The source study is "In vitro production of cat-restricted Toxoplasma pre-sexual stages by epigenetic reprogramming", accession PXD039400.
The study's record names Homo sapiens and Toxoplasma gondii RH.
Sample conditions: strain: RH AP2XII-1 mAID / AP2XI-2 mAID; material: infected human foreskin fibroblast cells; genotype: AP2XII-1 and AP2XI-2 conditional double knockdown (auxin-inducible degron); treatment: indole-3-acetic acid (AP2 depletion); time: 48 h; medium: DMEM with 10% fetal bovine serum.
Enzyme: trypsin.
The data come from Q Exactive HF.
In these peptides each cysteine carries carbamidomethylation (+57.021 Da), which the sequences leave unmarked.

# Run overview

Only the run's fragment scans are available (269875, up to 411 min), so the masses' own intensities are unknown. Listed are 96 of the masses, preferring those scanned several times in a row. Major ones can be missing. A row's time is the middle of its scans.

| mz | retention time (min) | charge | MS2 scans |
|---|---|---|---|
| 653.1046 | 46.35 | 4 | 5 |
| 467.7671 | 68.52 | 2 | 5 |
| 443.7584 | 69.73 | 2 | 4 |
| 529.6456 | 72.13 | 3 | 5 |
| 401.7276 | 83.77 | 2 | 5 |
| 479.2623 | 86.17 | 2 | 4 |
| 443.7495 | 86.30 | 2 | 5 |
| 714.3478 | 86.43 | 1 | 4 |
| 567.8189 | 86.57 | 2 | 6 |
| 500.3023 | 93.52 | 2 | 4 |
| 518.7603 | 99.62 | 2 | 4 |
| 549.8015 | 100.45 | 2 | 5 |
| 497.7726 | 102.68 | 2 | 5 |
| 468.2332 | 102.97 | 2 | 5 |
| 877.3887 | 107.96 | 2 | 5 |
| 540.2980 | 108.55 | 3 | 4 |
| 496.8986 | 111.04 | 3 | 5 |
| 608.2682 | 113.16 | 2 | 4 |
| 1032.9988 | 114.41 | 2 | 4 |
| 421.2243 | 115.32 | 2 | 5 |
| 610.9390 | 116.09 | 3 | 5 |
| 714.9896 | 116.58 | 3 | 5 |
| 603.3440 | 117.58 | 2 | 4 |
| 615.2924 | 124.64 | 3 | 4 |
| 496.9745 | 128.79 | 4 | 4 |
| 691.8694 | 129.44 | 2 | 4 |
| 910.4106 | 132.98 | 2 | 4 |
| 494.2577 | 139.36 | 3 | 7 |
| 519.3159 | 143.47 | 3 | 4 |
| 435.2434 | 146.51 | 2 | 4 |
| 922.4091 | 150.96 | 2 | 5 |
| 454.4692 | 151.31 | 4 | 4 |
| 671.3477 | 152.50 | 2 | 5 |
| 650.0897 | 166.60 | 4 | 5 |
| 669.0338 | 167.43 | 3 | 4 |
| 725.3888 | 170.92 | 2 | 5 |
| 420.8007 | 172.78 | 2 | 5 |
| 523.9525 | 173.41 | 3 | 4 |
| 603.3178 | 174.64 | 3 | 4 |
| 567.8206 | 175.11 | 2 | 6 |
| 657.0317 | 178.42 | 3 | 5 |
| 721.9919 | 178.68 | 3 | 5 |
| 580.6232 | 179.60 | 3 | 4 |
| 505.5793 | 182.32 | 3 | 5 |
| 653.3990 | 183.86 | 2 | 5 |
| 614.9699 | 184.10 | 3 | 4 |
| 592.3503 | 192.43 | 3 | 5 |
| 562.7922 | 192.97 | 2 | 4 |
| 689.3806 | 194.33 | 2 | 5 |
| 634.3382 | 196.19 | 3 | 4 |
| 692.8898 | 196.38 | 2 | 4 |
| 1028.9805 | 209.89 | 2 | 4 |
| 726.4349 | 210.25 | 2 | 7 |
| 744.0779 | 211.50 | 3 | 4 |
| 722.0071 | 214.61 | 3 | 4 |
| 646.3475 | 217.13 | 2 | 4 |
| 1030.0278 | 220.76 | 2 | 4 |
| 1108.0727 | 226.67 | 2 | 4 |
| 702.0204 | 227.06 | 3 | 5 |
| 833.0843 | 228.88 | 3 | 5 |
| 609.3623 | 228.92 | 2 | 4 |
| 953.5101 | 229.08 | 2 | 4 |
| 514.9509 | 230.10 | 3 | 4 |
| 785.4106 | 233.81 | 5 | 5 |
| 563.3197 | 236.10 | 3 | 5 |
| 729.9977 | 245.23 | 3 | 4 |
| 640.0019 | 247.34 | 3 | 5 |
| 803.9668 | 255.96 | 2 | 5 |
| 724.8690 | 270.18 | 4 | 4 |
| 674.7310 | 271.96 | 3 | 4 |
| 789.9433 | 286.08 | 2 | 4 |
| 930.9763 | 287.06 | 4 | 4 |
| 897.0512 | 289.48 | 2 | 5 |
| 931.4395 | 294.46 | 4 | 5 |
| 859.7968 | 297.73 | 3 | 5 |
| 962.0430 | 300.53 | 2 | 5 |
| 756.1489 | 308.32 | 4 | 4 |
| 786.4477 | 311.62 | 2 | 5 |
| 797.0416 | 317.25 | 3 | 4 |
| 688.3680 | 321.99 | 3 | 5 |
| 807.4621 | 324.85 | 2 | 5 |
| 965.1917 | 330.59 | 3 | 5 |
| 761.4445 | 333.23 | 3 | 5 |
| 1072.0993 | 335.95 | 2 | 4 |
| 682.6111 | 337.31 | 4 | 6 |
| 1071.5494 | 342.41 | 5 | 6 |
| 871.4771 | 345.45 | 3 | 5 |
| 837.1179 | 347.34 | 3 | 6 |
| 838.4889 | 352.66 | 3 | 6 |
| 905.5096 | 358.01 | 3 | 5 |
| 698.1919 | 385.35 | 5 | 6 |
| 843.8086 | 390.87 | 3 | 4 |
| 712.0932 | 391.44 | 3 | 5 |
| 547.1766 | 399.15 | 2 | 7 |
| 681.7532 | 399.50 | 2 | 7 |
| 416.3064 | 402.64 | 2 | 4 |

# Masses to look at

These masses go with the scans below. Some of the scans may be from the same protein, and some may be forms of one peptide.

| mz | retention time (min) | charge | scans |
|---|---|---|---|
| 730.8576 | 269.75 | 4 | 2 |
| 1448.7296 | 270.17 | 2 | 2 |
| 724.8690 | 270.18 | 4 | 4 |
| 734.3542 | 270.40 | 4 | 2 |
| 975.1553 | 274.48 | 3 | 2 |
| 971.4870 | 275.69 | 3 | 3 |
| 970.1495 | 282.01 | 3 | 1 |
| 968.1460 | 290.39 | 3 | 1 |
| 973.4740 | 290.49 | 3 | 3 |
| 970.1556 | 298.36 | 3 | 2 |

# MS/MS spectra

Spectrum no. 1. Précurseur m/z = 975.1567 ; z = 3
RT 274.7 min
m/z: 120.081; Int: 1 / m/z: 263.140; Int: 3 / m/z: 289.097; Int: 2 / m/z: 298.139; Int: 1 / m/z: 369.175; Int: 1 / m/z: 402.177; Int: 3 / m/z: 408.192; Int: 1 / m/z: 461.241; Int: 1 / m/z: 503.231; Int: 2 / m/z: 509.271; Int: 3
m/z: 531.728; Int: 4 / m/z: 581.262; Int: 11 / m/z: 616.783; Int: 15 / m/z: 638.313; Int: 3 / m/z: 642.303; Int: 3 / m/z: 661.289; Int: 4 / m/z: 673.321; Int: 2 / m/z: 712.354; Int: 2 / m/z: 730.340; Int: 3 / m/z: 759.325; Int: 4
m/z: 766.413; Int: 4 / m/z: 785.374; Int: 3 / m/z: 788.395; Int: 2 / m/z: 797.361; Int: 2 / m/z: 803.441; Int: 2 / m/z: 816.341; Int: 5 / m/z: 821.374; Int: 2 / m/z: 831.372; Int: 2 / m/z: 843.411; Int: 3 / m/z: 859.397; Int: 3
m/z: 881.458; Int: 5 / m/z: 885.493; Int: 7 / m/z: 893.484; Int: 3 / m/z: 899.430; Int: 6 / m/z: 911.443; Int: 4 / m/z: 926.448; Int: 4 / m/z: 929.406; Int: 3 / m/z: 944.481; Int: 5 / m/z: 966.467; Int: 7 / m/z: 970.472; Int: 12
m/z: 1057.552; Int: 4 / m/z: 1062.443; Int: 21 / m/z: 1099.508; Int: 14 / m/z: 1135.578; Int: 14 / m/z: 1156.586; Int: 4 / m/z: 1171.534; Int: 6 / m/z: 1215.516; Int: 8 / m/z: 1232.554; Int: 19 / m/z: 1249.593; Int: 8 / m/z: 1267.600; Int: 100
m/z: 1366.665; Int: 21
Identified fragments: 509.271 -> y5, 638.313 -> y6 +E, 785.374 -> y7 +F, 899.430 -> y9 +GG, 970.472 -> y10 +A, 1099.508 -> y11 +E, 1267.600 -> y13 +PA, 1366.665 -> y14 +V, 289.097 -> b2 +(carb)-NM, 402.177 -> b3 +I, 503.231 -> b4 +T, 661.289 -> b6 +GT, 1062.443 -> b10, 1232.554 -> b12 +VA, 1249.593 -> y13-H2O, 929.406 -> b9-H2O, 1215.516 -> b12-NH3, 298.139 -> internal PAE, 369.175 -> internal PAEA, 120.081 -> immonium F
Suggested sequence: (carb)-NMITGTSQADVALLVVPAEAGGFEGAFSK
Certainty: 85%
Alternative assignments: something unlisted (prob. 15%)

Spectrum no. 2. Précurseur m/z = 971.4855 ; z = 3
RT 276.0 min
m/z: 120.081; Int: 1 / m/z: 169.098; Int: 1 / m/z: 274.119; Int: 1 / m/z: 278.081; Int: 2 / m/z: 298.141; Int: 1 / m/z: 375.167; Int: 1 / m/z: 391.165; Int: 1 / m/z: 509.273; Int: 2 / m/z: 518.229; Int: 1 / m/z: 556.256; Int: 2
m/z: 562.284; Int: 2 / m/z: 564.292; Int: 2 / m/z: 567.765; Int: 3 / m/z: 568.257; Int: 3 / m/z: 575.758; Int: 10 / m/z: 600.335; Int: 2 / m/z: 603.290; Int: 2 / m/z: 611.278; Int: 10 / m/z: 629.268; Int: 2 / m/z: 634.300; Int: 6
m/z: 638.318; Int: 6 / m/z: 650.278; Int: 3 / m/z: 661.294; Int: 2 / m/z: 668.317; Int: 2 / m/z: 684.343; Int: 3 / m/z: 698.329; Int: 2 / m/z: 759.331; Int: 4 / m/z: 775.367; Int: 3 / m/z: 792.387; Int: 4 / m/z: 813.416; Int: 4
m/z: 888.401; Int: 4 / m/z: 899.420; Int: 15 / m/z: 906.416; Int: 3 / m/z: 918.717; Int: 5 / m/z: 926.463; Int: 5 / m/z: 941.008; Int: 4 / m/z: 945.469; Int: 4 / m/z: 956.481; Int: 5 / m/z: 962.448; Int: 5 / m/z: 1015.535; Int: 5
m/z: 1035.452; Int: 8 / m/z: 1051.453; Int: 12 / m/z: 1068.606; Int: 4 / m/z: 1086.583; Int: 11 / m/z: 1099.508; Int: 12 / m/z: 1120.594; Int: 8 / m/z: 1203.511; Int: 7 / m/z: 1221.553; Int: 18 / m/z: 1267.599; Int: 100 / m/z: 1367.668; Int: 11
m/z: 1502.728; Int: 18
Identified fragments: 509.273 -> y5, 638.318 -> y6 +E, 899.420 -> y9 +GGF, 1099.508 -> y11 +EA, 1267.599 -> y13 +PA, 634.300 -> y13++, 278.081 -> b2 +NM(diox), 391.165 -> b3 +I, 650.278 -> b6 +TGT, 1051.453 -> b10, 1221.553 -> b12 +VA, 1015.535 -> y21-H2O++, 1203.511 -> b12-H2O, 169.098 -> internal PA, 298.141 -> internal PAE, 120.081 -> immonium F
Suggested sequence: NM(diox)ITGTSQADVALLVVPAEAGGFEGAFSK
Certainty: 40%
Alternative assignments: something unlisted (prob. 60%)

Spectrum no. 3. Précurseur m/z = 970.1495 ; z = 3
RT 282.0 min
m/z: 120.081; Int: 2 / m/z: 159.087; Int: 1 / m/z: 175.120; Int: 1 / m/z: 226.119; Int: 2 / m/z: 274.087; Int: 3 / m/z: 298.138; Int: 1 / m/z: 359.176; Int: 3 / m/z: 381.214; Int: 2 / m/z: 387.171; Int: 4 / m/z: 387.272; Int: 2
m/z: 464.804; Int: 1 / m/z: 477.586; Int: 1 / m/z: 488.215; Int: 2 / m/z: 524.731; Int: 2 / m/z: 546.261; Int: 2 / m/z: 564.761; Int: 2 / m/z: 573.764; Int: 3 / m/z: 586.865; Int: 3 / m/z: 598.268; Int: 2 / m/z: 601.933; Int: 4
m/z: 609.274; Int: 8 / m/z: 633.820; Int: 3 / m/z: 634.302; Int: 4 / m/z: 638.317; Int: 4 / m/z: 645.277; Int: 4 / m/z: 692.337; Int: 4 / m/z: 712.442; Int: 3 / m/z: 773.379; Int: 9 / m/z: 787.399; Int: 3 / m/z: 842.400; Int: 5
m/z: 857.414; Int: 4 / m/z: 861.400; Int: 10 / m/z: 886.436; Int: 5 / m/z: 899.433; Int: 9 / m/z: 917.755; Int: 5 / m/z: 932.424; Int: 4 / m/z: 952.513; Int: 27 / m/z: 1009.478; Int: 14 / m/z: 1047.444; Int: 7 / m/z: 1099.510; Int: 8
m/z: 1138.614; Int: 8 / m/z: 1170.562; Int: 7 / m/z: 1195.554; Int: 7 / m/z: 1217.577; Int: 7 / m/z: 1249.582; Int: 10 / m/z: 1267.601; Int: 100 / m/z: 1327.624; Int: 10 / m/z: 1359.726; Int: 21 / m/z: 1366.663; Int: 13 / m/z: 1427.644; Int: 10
Identified fragments: 381.214 -> y3 +FSK, 638.317 -> y6 +EGA, 842.400 -> y8 +GF, 899.433 -> y9 +G, 1099.510 -> y11 +EA, 1170.562 -> y12 +A, 1267.601 -> y13 +P, 634.302 -> y13++, 1366.663 -> y14 +V, 274.087 -> b2 +(fo)-NM, 387.171 -> b3 +I, 488.215 -> b4 +T, 932.424 -> b9, 1047.444 -> b10 +D, 1249.582 -> y13-H2O, 359.176 -> a3, 120.081 -> immonium F
Suggested sequence: (fo)-NMITGTSQADVALLVVPAEAGGFEGAFSK
Certainty: 40%
Alternative assignments: something unlisted (prob. 60%)

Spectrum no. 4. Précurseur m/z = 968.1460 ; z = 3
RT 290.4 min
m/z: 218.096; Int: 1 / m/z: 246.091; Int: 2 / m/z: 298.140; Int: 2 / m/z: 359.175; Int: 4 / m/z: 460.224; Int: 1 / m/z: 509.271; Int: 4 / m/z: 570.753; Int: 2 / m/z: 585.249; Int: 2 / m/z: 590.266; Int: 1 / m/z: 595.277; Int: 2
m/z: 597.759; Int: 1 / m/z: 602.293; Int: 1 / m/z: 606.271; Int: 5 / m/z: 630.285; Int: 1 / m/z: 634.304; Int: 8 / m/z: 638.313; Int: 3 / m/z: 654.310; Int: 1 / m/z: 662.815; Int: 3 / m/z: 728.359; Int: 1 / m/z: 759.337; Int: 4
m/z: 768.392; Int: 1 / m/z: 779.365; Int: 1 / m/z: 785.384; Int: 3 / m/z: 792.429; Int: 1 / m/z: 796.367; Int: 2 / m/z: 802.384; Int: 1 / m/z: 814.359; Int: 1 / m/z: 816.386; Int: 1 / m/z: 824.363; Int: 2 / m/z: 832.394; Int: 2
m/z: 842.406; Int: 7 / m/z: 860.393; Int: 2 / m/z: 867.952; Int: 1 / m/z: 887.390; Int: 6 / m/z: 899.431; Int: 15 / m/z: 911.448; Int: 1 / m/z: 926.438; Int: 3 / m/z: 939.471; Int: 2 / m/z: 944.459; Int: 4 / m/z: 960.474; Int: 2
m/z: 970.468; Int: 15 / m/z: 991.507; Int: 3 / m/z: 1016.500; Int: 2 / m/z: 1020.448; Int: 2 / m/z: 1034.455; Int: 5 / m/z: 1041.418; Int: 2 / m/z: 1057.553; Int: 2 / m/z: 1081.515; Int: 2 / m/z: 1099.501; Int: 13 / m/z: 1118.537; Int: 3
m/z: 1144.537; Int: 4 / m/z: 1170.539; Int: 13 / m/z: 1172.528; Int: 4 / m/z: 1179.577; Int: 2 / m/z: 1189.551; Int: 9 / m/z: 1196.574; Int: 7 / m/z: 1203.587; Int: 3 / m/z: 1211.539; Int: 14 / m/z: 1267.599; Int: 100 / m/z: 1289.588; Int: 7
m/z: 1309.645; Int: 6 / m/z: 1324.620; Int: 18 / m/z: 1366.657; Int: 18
Relative to scan 1, the neutral mass is about 21.03 Da lighter. The peaks in common include scan 1's y5, y6, y7, y9, y10, y11, y13 and y14. Shifted by that mass: scan 1's b10 to 1041.418, b12 to 1211.539.
Identified fragments: 509.271 -> y5, 638.313 -> y6 +E, 785.384 -> y7 +F, 842.406 -> y8 +G, 899.431 -> y9 +G, 970.468 -> y10 +A, 1099.501 -> y11 +E, 1170.539 -> y12 +A, 1267.599 -> y13 +P, 634.304 -> y13++, 1366.657 -> y14 +V, 246.091 -> b2 +NM, 359.175 -> b3 +I, 460.224 -> b4 +T, 1041.418 -> b10, 1211.539 -> b12 +VA, 1324.620 -> b13 +L, 1081.515 -> y11-H2O, 991.507 -> y20-NH3++, 887.390 -> b9-NH3, 218.096 -> a2, 298.140 -> internal PAE
Suggested sequence: NMITGTSQADVALLVVPAEAGGFEGAFSK with a sodium ion in place of a proton (+21.982 Da) (unlocalised)
Certainty: 90%

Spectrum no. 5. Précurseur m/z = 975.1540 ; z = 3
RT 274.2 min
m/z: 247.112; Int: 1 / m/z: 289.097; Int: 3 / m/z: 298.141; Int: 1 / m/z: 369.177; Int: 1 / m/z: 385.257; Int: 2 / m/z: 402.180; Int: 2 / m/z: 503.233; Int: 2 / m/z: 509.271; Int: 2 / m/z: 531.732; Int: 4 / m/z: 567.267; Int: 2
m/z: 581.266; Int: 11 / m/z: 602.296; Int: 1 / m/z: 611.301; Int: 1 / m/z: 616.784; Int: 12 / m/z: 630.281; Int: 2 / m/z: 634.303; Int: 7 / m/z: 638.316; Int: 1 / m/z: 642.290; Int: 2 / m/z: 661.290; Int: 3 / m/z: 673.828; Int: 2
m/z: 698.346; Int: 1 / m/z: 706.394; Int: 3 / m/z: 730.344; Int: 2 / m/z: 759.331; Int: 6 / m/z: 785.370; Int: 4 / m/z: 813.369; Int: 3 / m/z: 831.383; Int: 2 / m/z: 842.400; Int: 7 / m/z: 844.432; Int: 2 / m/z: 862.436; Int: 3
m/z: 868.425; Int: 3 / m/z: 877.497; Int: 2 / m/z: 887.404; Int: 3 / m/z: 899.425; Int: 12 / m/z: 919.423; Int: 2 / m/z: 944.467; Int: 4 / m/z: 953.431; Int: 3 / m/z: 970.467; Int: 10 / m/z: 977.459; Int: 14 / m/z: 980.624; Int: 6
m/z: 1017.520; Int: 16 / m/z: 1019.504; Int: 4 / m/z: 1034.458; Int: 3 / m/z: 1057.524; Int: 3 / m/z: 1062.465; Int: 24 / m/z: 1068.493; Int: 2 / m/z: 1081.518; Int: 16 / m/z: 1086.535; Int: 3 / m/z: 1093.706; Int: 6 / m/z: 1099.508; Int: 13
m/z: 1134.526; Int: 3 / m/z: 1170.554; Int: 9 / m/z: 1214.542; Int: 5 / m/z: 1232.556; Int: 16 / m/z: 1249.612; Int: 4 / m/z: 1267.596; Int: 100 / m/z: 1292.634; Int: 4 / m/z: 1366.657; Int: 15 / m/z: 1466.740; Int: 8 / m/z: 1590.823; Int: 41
Same precursor as scan 1. Shared peaks include scan 1's y5, y6, y7, y9, y10, y11, y13 and y14.
Identified fragments: 509.271 -> y5, 638.316 -> y6 +E, 785.370 -> y7 +F, 842.400 -> y8 +G, 899.425 -> y9 +G, 970.467 -> y10 +A, 1099.508 -> y11 +E, 1170.554 -> y12 +A, 1267.596 -> y13 +P, 634.303 -> y13++, 1366.657 -> y14 +V, 289.097 -> b2 +(carb)-NM, 402.180 -> b3 +I, 503.233 -> b4 +T, 661.290 -> b6 +GT, 1062.465 -> b10, 1232.556 -> b12 +VA, 953.431 -> y10-NH3, 1214.542 -> b12-H2O, 1034.458 -> a10, 298.141 -> internal PAE, 369.177 -> internal PAEA
Suggested sequence: (carb)-NMITGTSQADVALLVVPAEAGGFEGAFSK
Certainty: 85%
Alternative assignments: something unlisted (prob. 15%)

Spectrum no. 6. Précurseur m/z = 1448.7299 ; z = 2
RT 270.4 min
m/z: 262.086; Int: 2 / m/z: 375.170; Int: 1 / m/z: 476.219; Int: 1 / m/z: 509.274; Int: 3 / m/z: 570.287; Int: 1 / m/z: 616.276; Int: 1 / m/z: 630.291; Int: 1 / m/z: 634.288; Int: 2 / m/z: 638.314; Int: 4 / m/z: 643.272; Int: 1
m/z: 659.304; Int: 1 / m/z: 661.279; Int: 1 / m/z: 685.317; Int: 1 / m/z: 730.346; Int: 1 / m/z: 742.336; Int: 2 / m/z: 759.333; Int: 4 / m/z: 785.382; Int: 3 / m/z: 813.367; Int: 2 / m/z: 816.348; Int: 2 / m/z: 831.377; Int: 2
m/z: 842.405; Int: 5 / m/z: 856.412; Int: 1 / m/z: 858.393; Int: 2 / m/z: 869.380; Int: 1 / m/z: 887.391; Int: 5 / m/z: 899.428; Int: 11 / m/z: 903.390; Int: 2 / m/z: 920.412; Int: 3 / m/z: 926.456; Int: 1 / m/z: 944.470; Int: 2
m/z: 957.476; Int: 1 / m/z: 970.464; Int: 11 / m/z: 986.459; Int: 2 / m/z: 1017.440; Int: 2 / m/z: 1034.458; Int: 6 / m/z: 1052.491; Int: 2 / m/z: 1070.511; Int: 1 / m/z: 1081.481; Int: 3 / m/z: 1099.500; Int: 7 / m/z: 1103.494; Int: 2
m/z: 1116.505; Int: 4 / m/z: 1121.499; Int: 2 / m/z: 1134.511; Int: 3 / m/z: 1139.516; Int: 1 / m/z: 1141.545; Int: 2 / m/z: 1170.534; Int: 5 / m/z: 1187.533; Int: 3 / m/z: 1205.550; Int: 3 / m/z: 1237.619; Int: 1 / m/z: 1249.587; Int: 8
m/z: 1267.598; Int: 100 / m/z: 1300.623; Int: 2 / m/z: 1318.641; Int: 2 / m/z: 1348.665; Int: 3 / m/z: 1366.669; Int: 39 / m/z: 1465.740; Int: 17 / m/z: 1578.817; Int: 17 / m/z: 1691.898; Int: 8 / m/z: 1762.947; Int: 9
Relative to scan 4, the neutral mass is about 5.97 Da lighter. Recurring here: that scan's y7, y8, y9, y10, y11, y12, y13 and y14. Moved by the same mass: that scan's b12 to 1205.550, b13 to 1318.641.
Identified fragments: 509.274 -> y5, 638.314 -> y6 +E, 785.382 -> y7 +F, 842.405 -> y8 +G, 899.428 -> y9 +G, 970.464 -> y10 +A, 1099.500 -> y11 +E, 1170.534 -> y12 +A, 1267.598 -> y13 +P, 1366.669 -> y14 +V, 1465.740 -> y15 +V, 1578.817 -> y16 +L, 1691.898 -> y17 +L, 1762.947 -> y18 +A, 262.086 -> b2 +NM(ox), 375.170 -> b3 +I, 476.219 -> b4 +T, 634.288 -> b6 +GT, 920.412 -> b9 +SQA, 1134.511 -> b11 +DV, 1205.550 -> b12 +A, 1318.641 -> b13 +L, 1249.587 -> y13-H2O, 1348.665 -> y14-H2O, 570.287 -> b6-CH4SO, 616.276 -> b6-H2O, 831.377 -> b8-H2O, 856.412 -> b9-CH4SO, 903.390 -> b9-NH3, 1017.440 -> b10-H2O, 1070.511 -> b11-CH4SO, 1116.505 -> b11-H2O, 1141.545 -> b12-CH4SO, 1187.533 -> b12-H2O, 1300.623 -> b13-H2O
Suggested sequence: NM(ox)ITGTSQADVALLVVPAEAGGFEGAFSK
Certainty: 99%

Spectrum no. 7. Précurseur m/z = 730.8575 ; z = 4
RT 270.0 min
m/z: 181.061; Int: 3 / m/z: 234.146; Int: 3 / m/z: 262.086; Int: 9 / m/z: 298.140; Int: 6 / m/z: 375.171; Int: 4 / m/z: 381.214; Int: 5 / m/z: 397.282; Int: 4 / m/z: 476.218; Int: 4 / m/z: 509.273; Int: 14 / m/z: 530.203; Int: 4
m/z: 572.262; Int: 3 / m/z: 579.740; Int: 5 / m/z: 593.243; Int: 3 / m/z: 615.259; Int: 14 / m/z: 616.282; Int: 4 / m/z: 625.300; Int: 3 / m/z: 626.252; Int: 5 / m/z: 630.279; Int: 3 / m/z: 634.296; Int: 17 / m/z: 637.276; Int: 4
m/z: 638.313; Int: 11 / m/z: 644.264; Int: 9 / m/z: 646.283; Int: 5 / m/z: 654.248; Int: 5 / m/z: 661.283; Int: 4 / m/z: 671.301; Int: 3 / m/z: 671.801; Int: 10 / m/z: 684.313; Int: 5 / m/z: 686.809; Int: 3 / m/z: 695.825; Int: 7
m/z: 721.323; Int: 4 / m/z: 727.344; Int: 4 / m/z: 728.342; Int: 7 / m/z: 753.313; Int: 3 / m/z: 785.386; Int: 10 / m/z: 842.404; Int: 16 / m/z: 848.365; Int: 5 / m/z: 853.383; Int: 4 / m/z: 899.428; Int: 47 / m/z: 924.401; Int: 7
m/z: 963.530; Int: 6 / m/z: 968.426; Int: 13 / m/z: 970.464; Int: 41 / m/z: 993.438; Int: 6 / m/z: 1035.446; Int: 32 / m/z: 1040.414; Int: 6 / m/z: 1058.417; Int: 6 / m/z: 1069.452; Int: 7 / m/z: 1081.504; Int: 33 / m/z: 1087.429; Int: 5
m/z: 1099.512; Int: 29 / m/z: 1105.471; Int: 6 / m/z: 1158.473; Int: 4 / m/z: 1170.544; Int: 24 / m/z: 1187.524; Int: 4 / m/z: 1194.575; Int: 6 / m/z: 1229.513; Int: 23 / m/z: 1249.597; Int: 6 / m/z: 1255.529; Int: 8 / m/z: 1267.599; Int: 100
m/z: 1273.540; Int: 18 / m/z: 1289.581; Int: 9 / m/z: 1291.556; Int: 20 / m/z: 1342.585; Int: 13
Compared with scan 6, the neutral mass is about 23.96 Da heavier. Shared peaks include that scan's y6, y7, y8, y9, y10, y11, y12 and y13. Moved by the same mass: scan 6's b11 to 1158.473, b12 to 1229.513, b13 to 1342.585.
Identified fragments: 234.146 -> y2 +SK, 381.214 -> y3 +F, 509.273 -> y5 +GA, 638.313 -> y6 +E, 785.386 -> y7 +F, 842.404 -> y8 +G, 899.428 -> y9 +G, 970.464 -> y10 +A, 1099.512 -> y11 +E, 1170.544 -> y12 +A, 1267.599 -> y13 +P, 1194.575 -> y24++, 262.086 -> b2 +NM(ox), 375.171 -> b3 +I, 476.218 -> b4 +T, 634.296 -> b6 +GT, 721.323 -> b7 +S, 1158.473 -> b11, 1229.513 -> b12 +A, 1342.585 -> b13 +L, 1081.504 -> y11-H2O, 1249.597 -> y13-H2O, 625.300 -> y13-H2O++, 616.282 -> b6-H2O, 298.140 -> internal PAE, 397.282 -> internal VALL
Suggested sequence: NM(ox)ITGTSQADVALLVVPAEAGGFEGAFSK and an aluminium ion in place of three protons (+23.958 Da), position not fixed by the fragments
Certainty: 90%

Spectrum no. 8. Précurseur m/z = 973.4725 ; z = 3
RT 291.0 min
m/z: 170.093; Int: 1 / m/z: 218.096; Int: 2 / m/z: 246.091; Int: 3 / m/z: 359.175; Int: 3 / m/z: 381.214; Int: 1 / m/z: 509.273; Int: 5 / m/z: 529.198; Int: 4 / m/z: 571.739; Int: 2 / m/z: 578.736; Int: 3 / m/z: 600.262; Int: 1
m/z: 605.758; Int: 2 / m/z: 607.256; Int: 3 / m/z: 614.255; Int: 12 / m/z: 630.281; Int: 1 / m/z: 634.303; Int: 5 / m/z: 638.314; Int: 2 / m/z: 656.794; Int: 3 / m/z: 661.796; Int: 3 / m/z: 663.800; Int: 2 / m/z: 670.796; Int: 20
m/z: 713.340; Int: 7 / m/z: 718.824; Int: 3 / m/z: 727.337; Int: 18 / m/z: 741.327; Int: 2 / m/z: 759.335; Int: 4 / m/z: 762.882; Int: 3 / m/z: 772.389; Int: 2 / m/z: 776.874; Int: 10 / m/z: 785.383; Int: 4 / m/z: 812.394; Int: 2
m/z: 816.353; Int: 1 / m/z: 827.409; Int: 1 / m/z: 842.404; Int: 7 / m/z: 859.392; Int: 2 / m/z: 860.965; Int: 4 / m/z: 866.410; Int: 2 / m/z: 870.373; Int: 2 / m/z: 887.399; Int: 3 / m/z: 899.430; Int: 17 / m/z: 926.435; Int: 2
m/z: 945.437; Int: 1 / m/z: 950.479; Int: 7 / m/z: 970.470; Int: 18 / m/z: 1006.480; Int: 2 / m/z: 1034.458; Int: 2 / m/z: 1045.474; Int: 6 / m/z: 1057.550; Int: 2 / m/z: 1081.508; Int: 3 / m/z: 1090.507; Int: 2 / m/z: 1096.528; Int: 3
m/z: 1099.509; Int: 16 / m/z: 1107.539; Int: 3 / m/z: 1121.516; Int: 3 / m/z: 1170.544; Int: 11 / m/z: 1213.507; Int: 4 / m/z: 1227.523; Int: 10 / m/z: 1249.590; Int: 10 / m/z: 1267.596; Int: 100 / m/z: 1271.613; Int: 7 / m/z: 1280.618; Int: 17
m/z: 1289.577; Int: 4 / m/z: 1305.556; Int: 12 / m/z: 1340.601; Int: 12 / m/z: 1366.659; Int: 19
Compared with scan 5, the neutral mass is about 5.04 Da lighter. The peaks in common include that scan's y8, y9, y10, y11, y12, y13, y13++ and y14.
Identified fragments: 381.214 -> y3 +FSK, 509.273 -> y5 +GA, 638.314 -> y6 +E, 785.383 -> y7 +F, 842.404 -> y8 +G, 899.430 -> y9 +G, 970.470 -> y10 +A, 1099.509 -> y11 +E, 1170.544 -> y12 +A, 1267.596 -> y13 +P, 634.303 -> y13++, 1366.659 -> y14 +V, 1107.539 -> y22++, 1280.618 -> y26++, 246.091 -> b2 +NM, 359.175 -> b3 +I, 1081.508 -> y11-H2O, 1249.590 -> y13-H2O, 1271.613 -> y26-H2O++, 816.353 -> b8-NH3, 887.399 -> b9-NH3, 218.096 -> a2
Suggested sequence: NMITGTSQADVALLVVPAEAGGFEGAFSK plus a calcium ion in place of two protons (+37.947 Da), site not determined
Certainty: 90%

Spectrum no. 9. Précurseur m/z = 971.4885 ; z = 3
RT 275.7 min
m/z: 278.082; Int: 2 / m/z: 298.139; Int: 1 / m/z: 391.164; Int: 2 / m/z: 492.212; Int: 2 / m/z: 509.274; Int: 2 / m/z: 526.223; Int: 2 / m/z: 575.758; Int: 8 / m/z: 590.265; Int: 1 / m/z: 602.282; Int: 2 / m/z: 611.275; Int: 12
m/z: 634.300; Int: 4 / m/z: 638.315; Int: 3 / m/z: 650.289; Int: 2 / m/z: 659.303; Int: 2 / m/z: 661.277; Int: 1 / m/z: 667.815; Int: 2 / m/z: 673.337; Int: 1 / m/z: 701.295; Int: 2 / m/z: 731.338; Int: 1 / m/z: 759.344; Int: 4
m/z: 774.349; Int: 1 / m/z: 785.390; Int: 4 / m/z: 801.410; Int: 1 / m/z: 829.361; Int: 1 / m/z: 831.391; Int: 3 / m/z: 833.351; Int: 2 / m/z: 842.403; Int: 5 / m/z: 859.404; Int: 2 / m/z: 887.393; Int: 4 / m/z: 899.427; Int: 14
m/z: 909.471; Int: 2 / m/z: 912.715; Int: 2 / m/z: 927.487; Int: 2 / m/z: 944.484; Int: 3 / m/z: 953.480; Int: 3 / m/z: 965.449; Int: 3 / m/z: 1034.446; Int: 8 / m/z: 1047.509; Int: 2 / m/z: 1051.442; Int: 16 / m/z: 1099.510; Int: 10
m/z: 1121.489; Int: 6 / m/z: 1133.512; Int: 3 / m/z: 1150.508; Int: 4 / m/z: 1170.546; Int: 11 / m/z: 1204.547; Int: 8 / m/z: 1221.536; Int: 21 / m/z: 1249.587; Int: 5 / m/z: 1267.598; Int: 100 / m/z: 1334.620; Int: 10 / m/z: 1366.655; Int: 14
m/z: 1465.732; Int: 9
Compared with scan 8, the neutral mass is about 5.95 Da lighter. Recurring here: scan 8's y7, y8, y9, y11, y12, y13, y13++ and y14.
Identified fragments: 509.274 -> y5, 638.315 -> y6 +E, 785.390 -> y7 +F, 842.403 -> y8 +G, 899.427 -> y9 +G, 1099.510 -> y11 +EA, 1170.546 -> y12 +A, 1267.598 -> y13 +P, 634.300 -> y13++, 1366.655 -> y14 +V, 1465.732 -> y15 +V, 278.082 -> b2 +NM(diox), 391.164 -> b3 +I, 492.212 -> b4 +T, 650.289 -> b6 +GT, 1051.442 -> b10, 1150.508 -> b11 +V, 1221.536 -> b12 +A, 1334.620 -> b13 +L, 1249.587 -> y13-H2O, 298.139 -> internal PAE
Suggested sequence: NM(diox)ITGTSQADVALLVVPAEAGGFEGAFSK
Certainty: 85%
Alternative assignments: something unlisted (prob. 15%)

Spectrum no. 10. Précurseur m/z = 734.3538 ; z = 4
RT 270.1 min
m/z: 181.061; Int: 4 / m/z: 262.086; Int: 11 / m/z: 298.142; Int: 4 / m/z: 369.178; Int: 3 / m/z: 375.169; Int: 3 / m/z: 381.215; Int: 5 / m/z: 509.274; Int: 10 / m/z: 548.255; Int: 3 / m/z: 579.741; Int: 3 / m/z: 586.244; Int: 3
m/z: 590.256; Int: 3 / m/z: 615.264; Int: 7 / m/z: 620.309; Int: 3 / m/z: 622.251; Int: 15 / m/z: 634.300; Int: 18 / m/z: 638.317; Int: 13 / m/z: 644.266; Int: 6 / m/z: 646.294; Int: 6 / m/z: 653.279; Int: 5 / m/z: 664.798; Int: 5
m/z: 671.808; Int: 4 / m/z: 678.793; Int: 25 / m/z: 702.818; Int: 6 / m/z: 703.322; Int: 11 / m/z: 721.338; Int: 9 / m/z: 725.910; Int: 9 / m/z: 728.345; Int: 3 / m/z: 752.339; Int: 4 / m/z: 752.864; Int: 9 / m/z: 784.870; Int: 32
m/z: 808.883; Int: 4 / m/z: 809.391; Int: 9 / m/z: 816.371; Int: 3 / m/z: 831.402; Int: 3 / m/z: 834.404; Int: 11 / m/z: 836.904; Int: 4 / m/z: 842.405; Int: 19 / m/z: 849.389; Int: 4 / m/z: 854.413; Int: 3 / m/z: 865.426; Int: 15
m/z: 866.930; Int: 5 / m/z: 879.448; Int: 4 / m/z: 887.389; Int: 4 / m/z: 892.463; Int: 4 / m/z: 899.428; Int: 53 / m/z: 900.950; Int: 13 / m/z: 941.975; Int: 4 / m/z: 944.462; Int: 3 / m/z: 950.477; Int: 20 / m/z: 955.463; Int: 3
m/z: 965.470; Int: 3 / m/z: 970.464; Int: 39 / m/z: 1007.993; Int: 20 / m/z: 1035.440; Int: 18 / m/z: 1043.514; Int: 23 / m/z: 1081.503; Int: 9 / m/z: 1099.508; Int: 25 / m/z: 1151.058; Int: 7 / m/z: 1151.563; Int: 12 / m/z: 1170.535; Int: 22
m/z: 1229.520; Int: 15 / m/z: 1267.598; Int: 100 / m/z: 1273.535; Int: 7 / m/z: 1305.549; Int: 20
Identified fragments: -
Suggested sequence: unknown

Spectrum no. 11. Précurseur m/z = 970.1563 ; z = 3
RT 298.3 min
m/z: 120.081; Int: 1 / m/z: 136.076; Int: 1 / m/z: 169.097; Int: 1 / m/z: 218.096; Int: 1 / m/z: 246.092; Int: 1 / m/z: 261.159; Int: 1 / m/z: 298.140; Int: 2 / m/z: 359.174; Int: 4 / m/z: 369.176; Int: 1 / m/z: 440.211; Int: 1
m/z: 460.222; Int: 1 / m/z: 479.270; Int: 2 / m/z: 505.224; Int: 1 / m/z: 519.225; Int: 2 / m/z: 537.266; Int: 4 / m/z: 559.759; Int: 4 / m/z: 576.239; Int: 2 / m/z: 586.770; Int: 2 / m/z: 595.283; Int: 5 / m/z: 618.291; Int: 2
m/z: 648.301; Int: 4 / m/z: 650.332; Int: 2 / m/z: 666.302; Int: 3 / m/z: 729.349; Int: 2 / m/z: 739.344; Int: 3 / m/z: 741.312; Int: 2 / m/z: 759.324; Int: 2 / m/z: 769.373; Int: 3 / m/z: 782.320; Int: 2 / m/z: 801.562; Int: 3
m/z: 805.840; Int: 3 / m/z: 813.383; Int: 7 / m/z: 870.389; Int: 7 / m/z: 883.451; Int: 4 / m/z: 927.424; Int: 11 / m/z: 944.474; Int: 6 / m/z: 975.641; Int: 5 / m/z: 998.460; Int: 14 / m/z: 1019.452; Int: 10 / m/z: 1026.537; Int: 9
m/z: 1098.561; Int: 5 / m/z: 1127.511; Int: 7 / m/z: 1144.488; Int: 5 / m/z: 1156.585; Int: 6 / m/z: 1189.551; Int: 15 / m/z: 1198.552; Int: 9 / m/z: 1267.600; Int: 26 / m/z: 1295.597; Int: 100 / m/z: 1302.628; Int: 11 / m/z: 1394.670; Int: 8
Against scan 4, the neutral mass is about 6.03 Da heavier. Recurring here: scan 4's b2, b3 and b4.
Identified fragments: 537.266 -> y5, 666.302 -> y6 +E, 813.383 -> y7 +F, 870.389 -> y8 +G, 927.424 -> y9 +G, 998.460 -> y10 +A, 1127.511 -> y11 +E, 1198.552 -> y12 +A, 1295.597 -> y13 +P, 648.301 -> y13++, 1394.670 -> y14 +V, 246.092 -> b2 +NM, 359.174 -> b3 +I, 460.222 -> b4 +T, 618.291 -> b6 +GT, 1019.452 -> b10, 1189.551 -> b12 +VA, 1302.628 -> b13 +L, 218.096 -> a2, 169.097 -> internal PA, 298.140 -> internal PAE, 369.176 -> internal PAEA, 120.081 -> immonium F
Suggested sequence: NMITGTSQADVALLVVPAEAGGFEGAFS(fo)K
Certainty: 85%
Alternative assignments: something unlisted (prob. 15%)

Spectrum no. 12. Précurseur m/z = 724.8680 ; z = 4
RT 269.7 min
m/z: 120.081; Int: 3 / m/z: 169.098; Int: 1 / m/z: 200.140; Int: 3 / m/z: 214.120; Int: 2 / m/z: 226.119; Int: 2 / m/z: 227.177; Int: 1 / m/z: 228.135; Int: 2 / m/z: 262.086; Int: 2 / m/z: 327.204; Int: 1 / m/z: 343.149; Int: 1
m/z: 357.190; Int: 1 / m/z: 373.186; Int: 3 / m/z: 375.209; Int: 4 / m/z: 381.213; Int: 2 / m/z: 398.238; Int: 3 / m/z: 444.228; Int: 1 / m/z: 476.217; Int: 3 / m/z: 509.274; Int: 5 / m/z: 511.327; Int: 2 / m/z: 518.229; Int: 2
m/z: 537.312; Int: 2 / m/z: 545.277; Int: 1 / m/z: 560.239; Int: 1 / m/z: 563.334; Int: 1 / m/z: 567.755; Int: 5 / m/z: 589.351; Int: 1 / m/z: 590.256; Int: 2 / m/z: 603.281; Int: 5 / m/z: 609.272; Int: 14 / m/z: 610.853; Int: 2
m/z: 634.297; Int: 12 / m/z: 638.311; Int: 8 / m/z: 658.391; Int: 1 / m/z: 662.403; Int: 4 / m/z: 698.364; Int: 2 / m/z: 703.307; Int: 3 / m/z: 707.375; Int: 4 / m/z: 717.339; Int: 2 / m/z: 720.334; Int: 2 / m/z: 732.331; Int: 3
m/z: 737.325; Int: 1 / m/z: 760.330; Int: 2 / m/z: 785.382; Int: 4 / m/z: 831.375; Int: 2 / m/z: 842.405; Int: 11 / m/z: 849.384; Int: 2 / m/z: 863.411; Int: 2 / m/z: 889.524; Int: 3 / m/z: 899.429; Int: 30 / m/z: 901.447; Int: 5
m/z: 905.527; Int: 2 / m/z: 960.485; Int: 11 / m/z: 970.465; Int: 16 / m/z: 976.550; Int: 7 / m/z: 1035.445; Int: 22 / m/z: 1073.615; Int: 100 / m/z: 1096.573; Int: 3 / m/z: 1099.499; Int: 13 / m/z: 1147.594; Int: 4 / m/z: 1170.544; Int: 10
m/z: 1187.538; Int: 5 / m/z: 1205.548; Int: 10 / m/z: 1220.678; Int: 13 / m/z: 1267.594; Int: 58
The same neutral mass as scan 6, at another charge. Recurring here: scan 6's y6, y7, y8, y9, y10, y11, y12 and y13.
Identified fragments: 381.213 -> y3 +FSK, 509.274 -> y5 +GA, 638.311 -> y6 +E, 785.382 -> y7 +F, 842.405 -> y8 +G, 899.429 -> y9 +G, 970.465 -> y10 +A, 1099.499 -> y11 +E, 1170.544 -> y12 +A, 1267.594 -> y13 +P, 262.086 -> b2 +NM(ox), 476.217 -> b4 +IT, 634.297 -> b6 +GT, 849.384 -> b8 +SQ, 1035.445 -> b10 +AD, 1205.548 -> b12 +VA, 703.307 -> b7-H2O, 831.375 -> b8-H2O, 1187.538 -> b12-H2O, 169.098 -> internal PA, 227.177 -> internal LL, 120.081 -> immonium F
Suggested sequence: NM(ox)ITGTSQADVALLVVPAEAGGFEGAFSK
Certainty: 99%

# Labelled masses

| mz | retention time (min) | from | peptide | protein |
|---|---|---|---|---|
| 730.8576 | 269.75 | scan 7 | NM(ox)ITGTSQADVALLVVPAEAGGFEGAFSK with an aluminium ion in place of three protons (+23.958 Da) (unlocalised) | Elongation factor 1-alpha (A0A0F7US18) |
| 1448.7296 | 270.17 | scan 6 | NM(ox)ITGTSQADVALLVVPAEAGGFEGAFSK | Elongation factor 1-alpha (A0A0F7US18) |
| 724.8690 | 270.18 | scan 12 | NM(ox)ITGTSQADVALLVVPAEAGGFEGAFSK | Elongation factor 1-alpha (A0A0F7US18) |
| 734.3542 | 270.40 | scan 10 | no label | - |
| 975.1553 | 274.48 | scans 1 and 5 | (carb)-NMITGTSQADVALLVVPAEAGGFEGAFSK | Elongation factor 1-alpha (A0A0F7US18) |
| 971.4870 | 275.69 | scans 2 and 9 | NM(diox)ITGTSQADVALLVVPAEAGGFEGAFSK | Elongation factor 1-alpha (A0A0F7US18) |
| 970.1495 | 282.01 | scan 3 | (fo)-NMITGTSQADVALLVVPAEAGGFEGAFSK (only a guess) | Elongation factor 1-alpha (A0A0F7US18), if the peptide is right |
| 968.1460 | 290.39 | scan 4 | NMITGTSQADVALLVVPAEAGGFEGAFSK with a sodium ion in place of a proton (+21.982 Da) (unlocalised) | Elongation factor 1-alpha (A0A0F7US18) |
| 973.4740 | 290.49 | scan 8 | NMITGTSQADVALLVVPAEAGGFEGAFSK with a calcium ion in place of two protons (+37.947 Da); the site is not settled | Elongation factor 1-alpha (A0A0F7US18) |
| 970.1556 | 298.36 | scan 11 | NMITGTSQADVALLVVPAEAGGFEGAFS(fo)K | Elongation factor 1-alpha (A0A0F7US18) |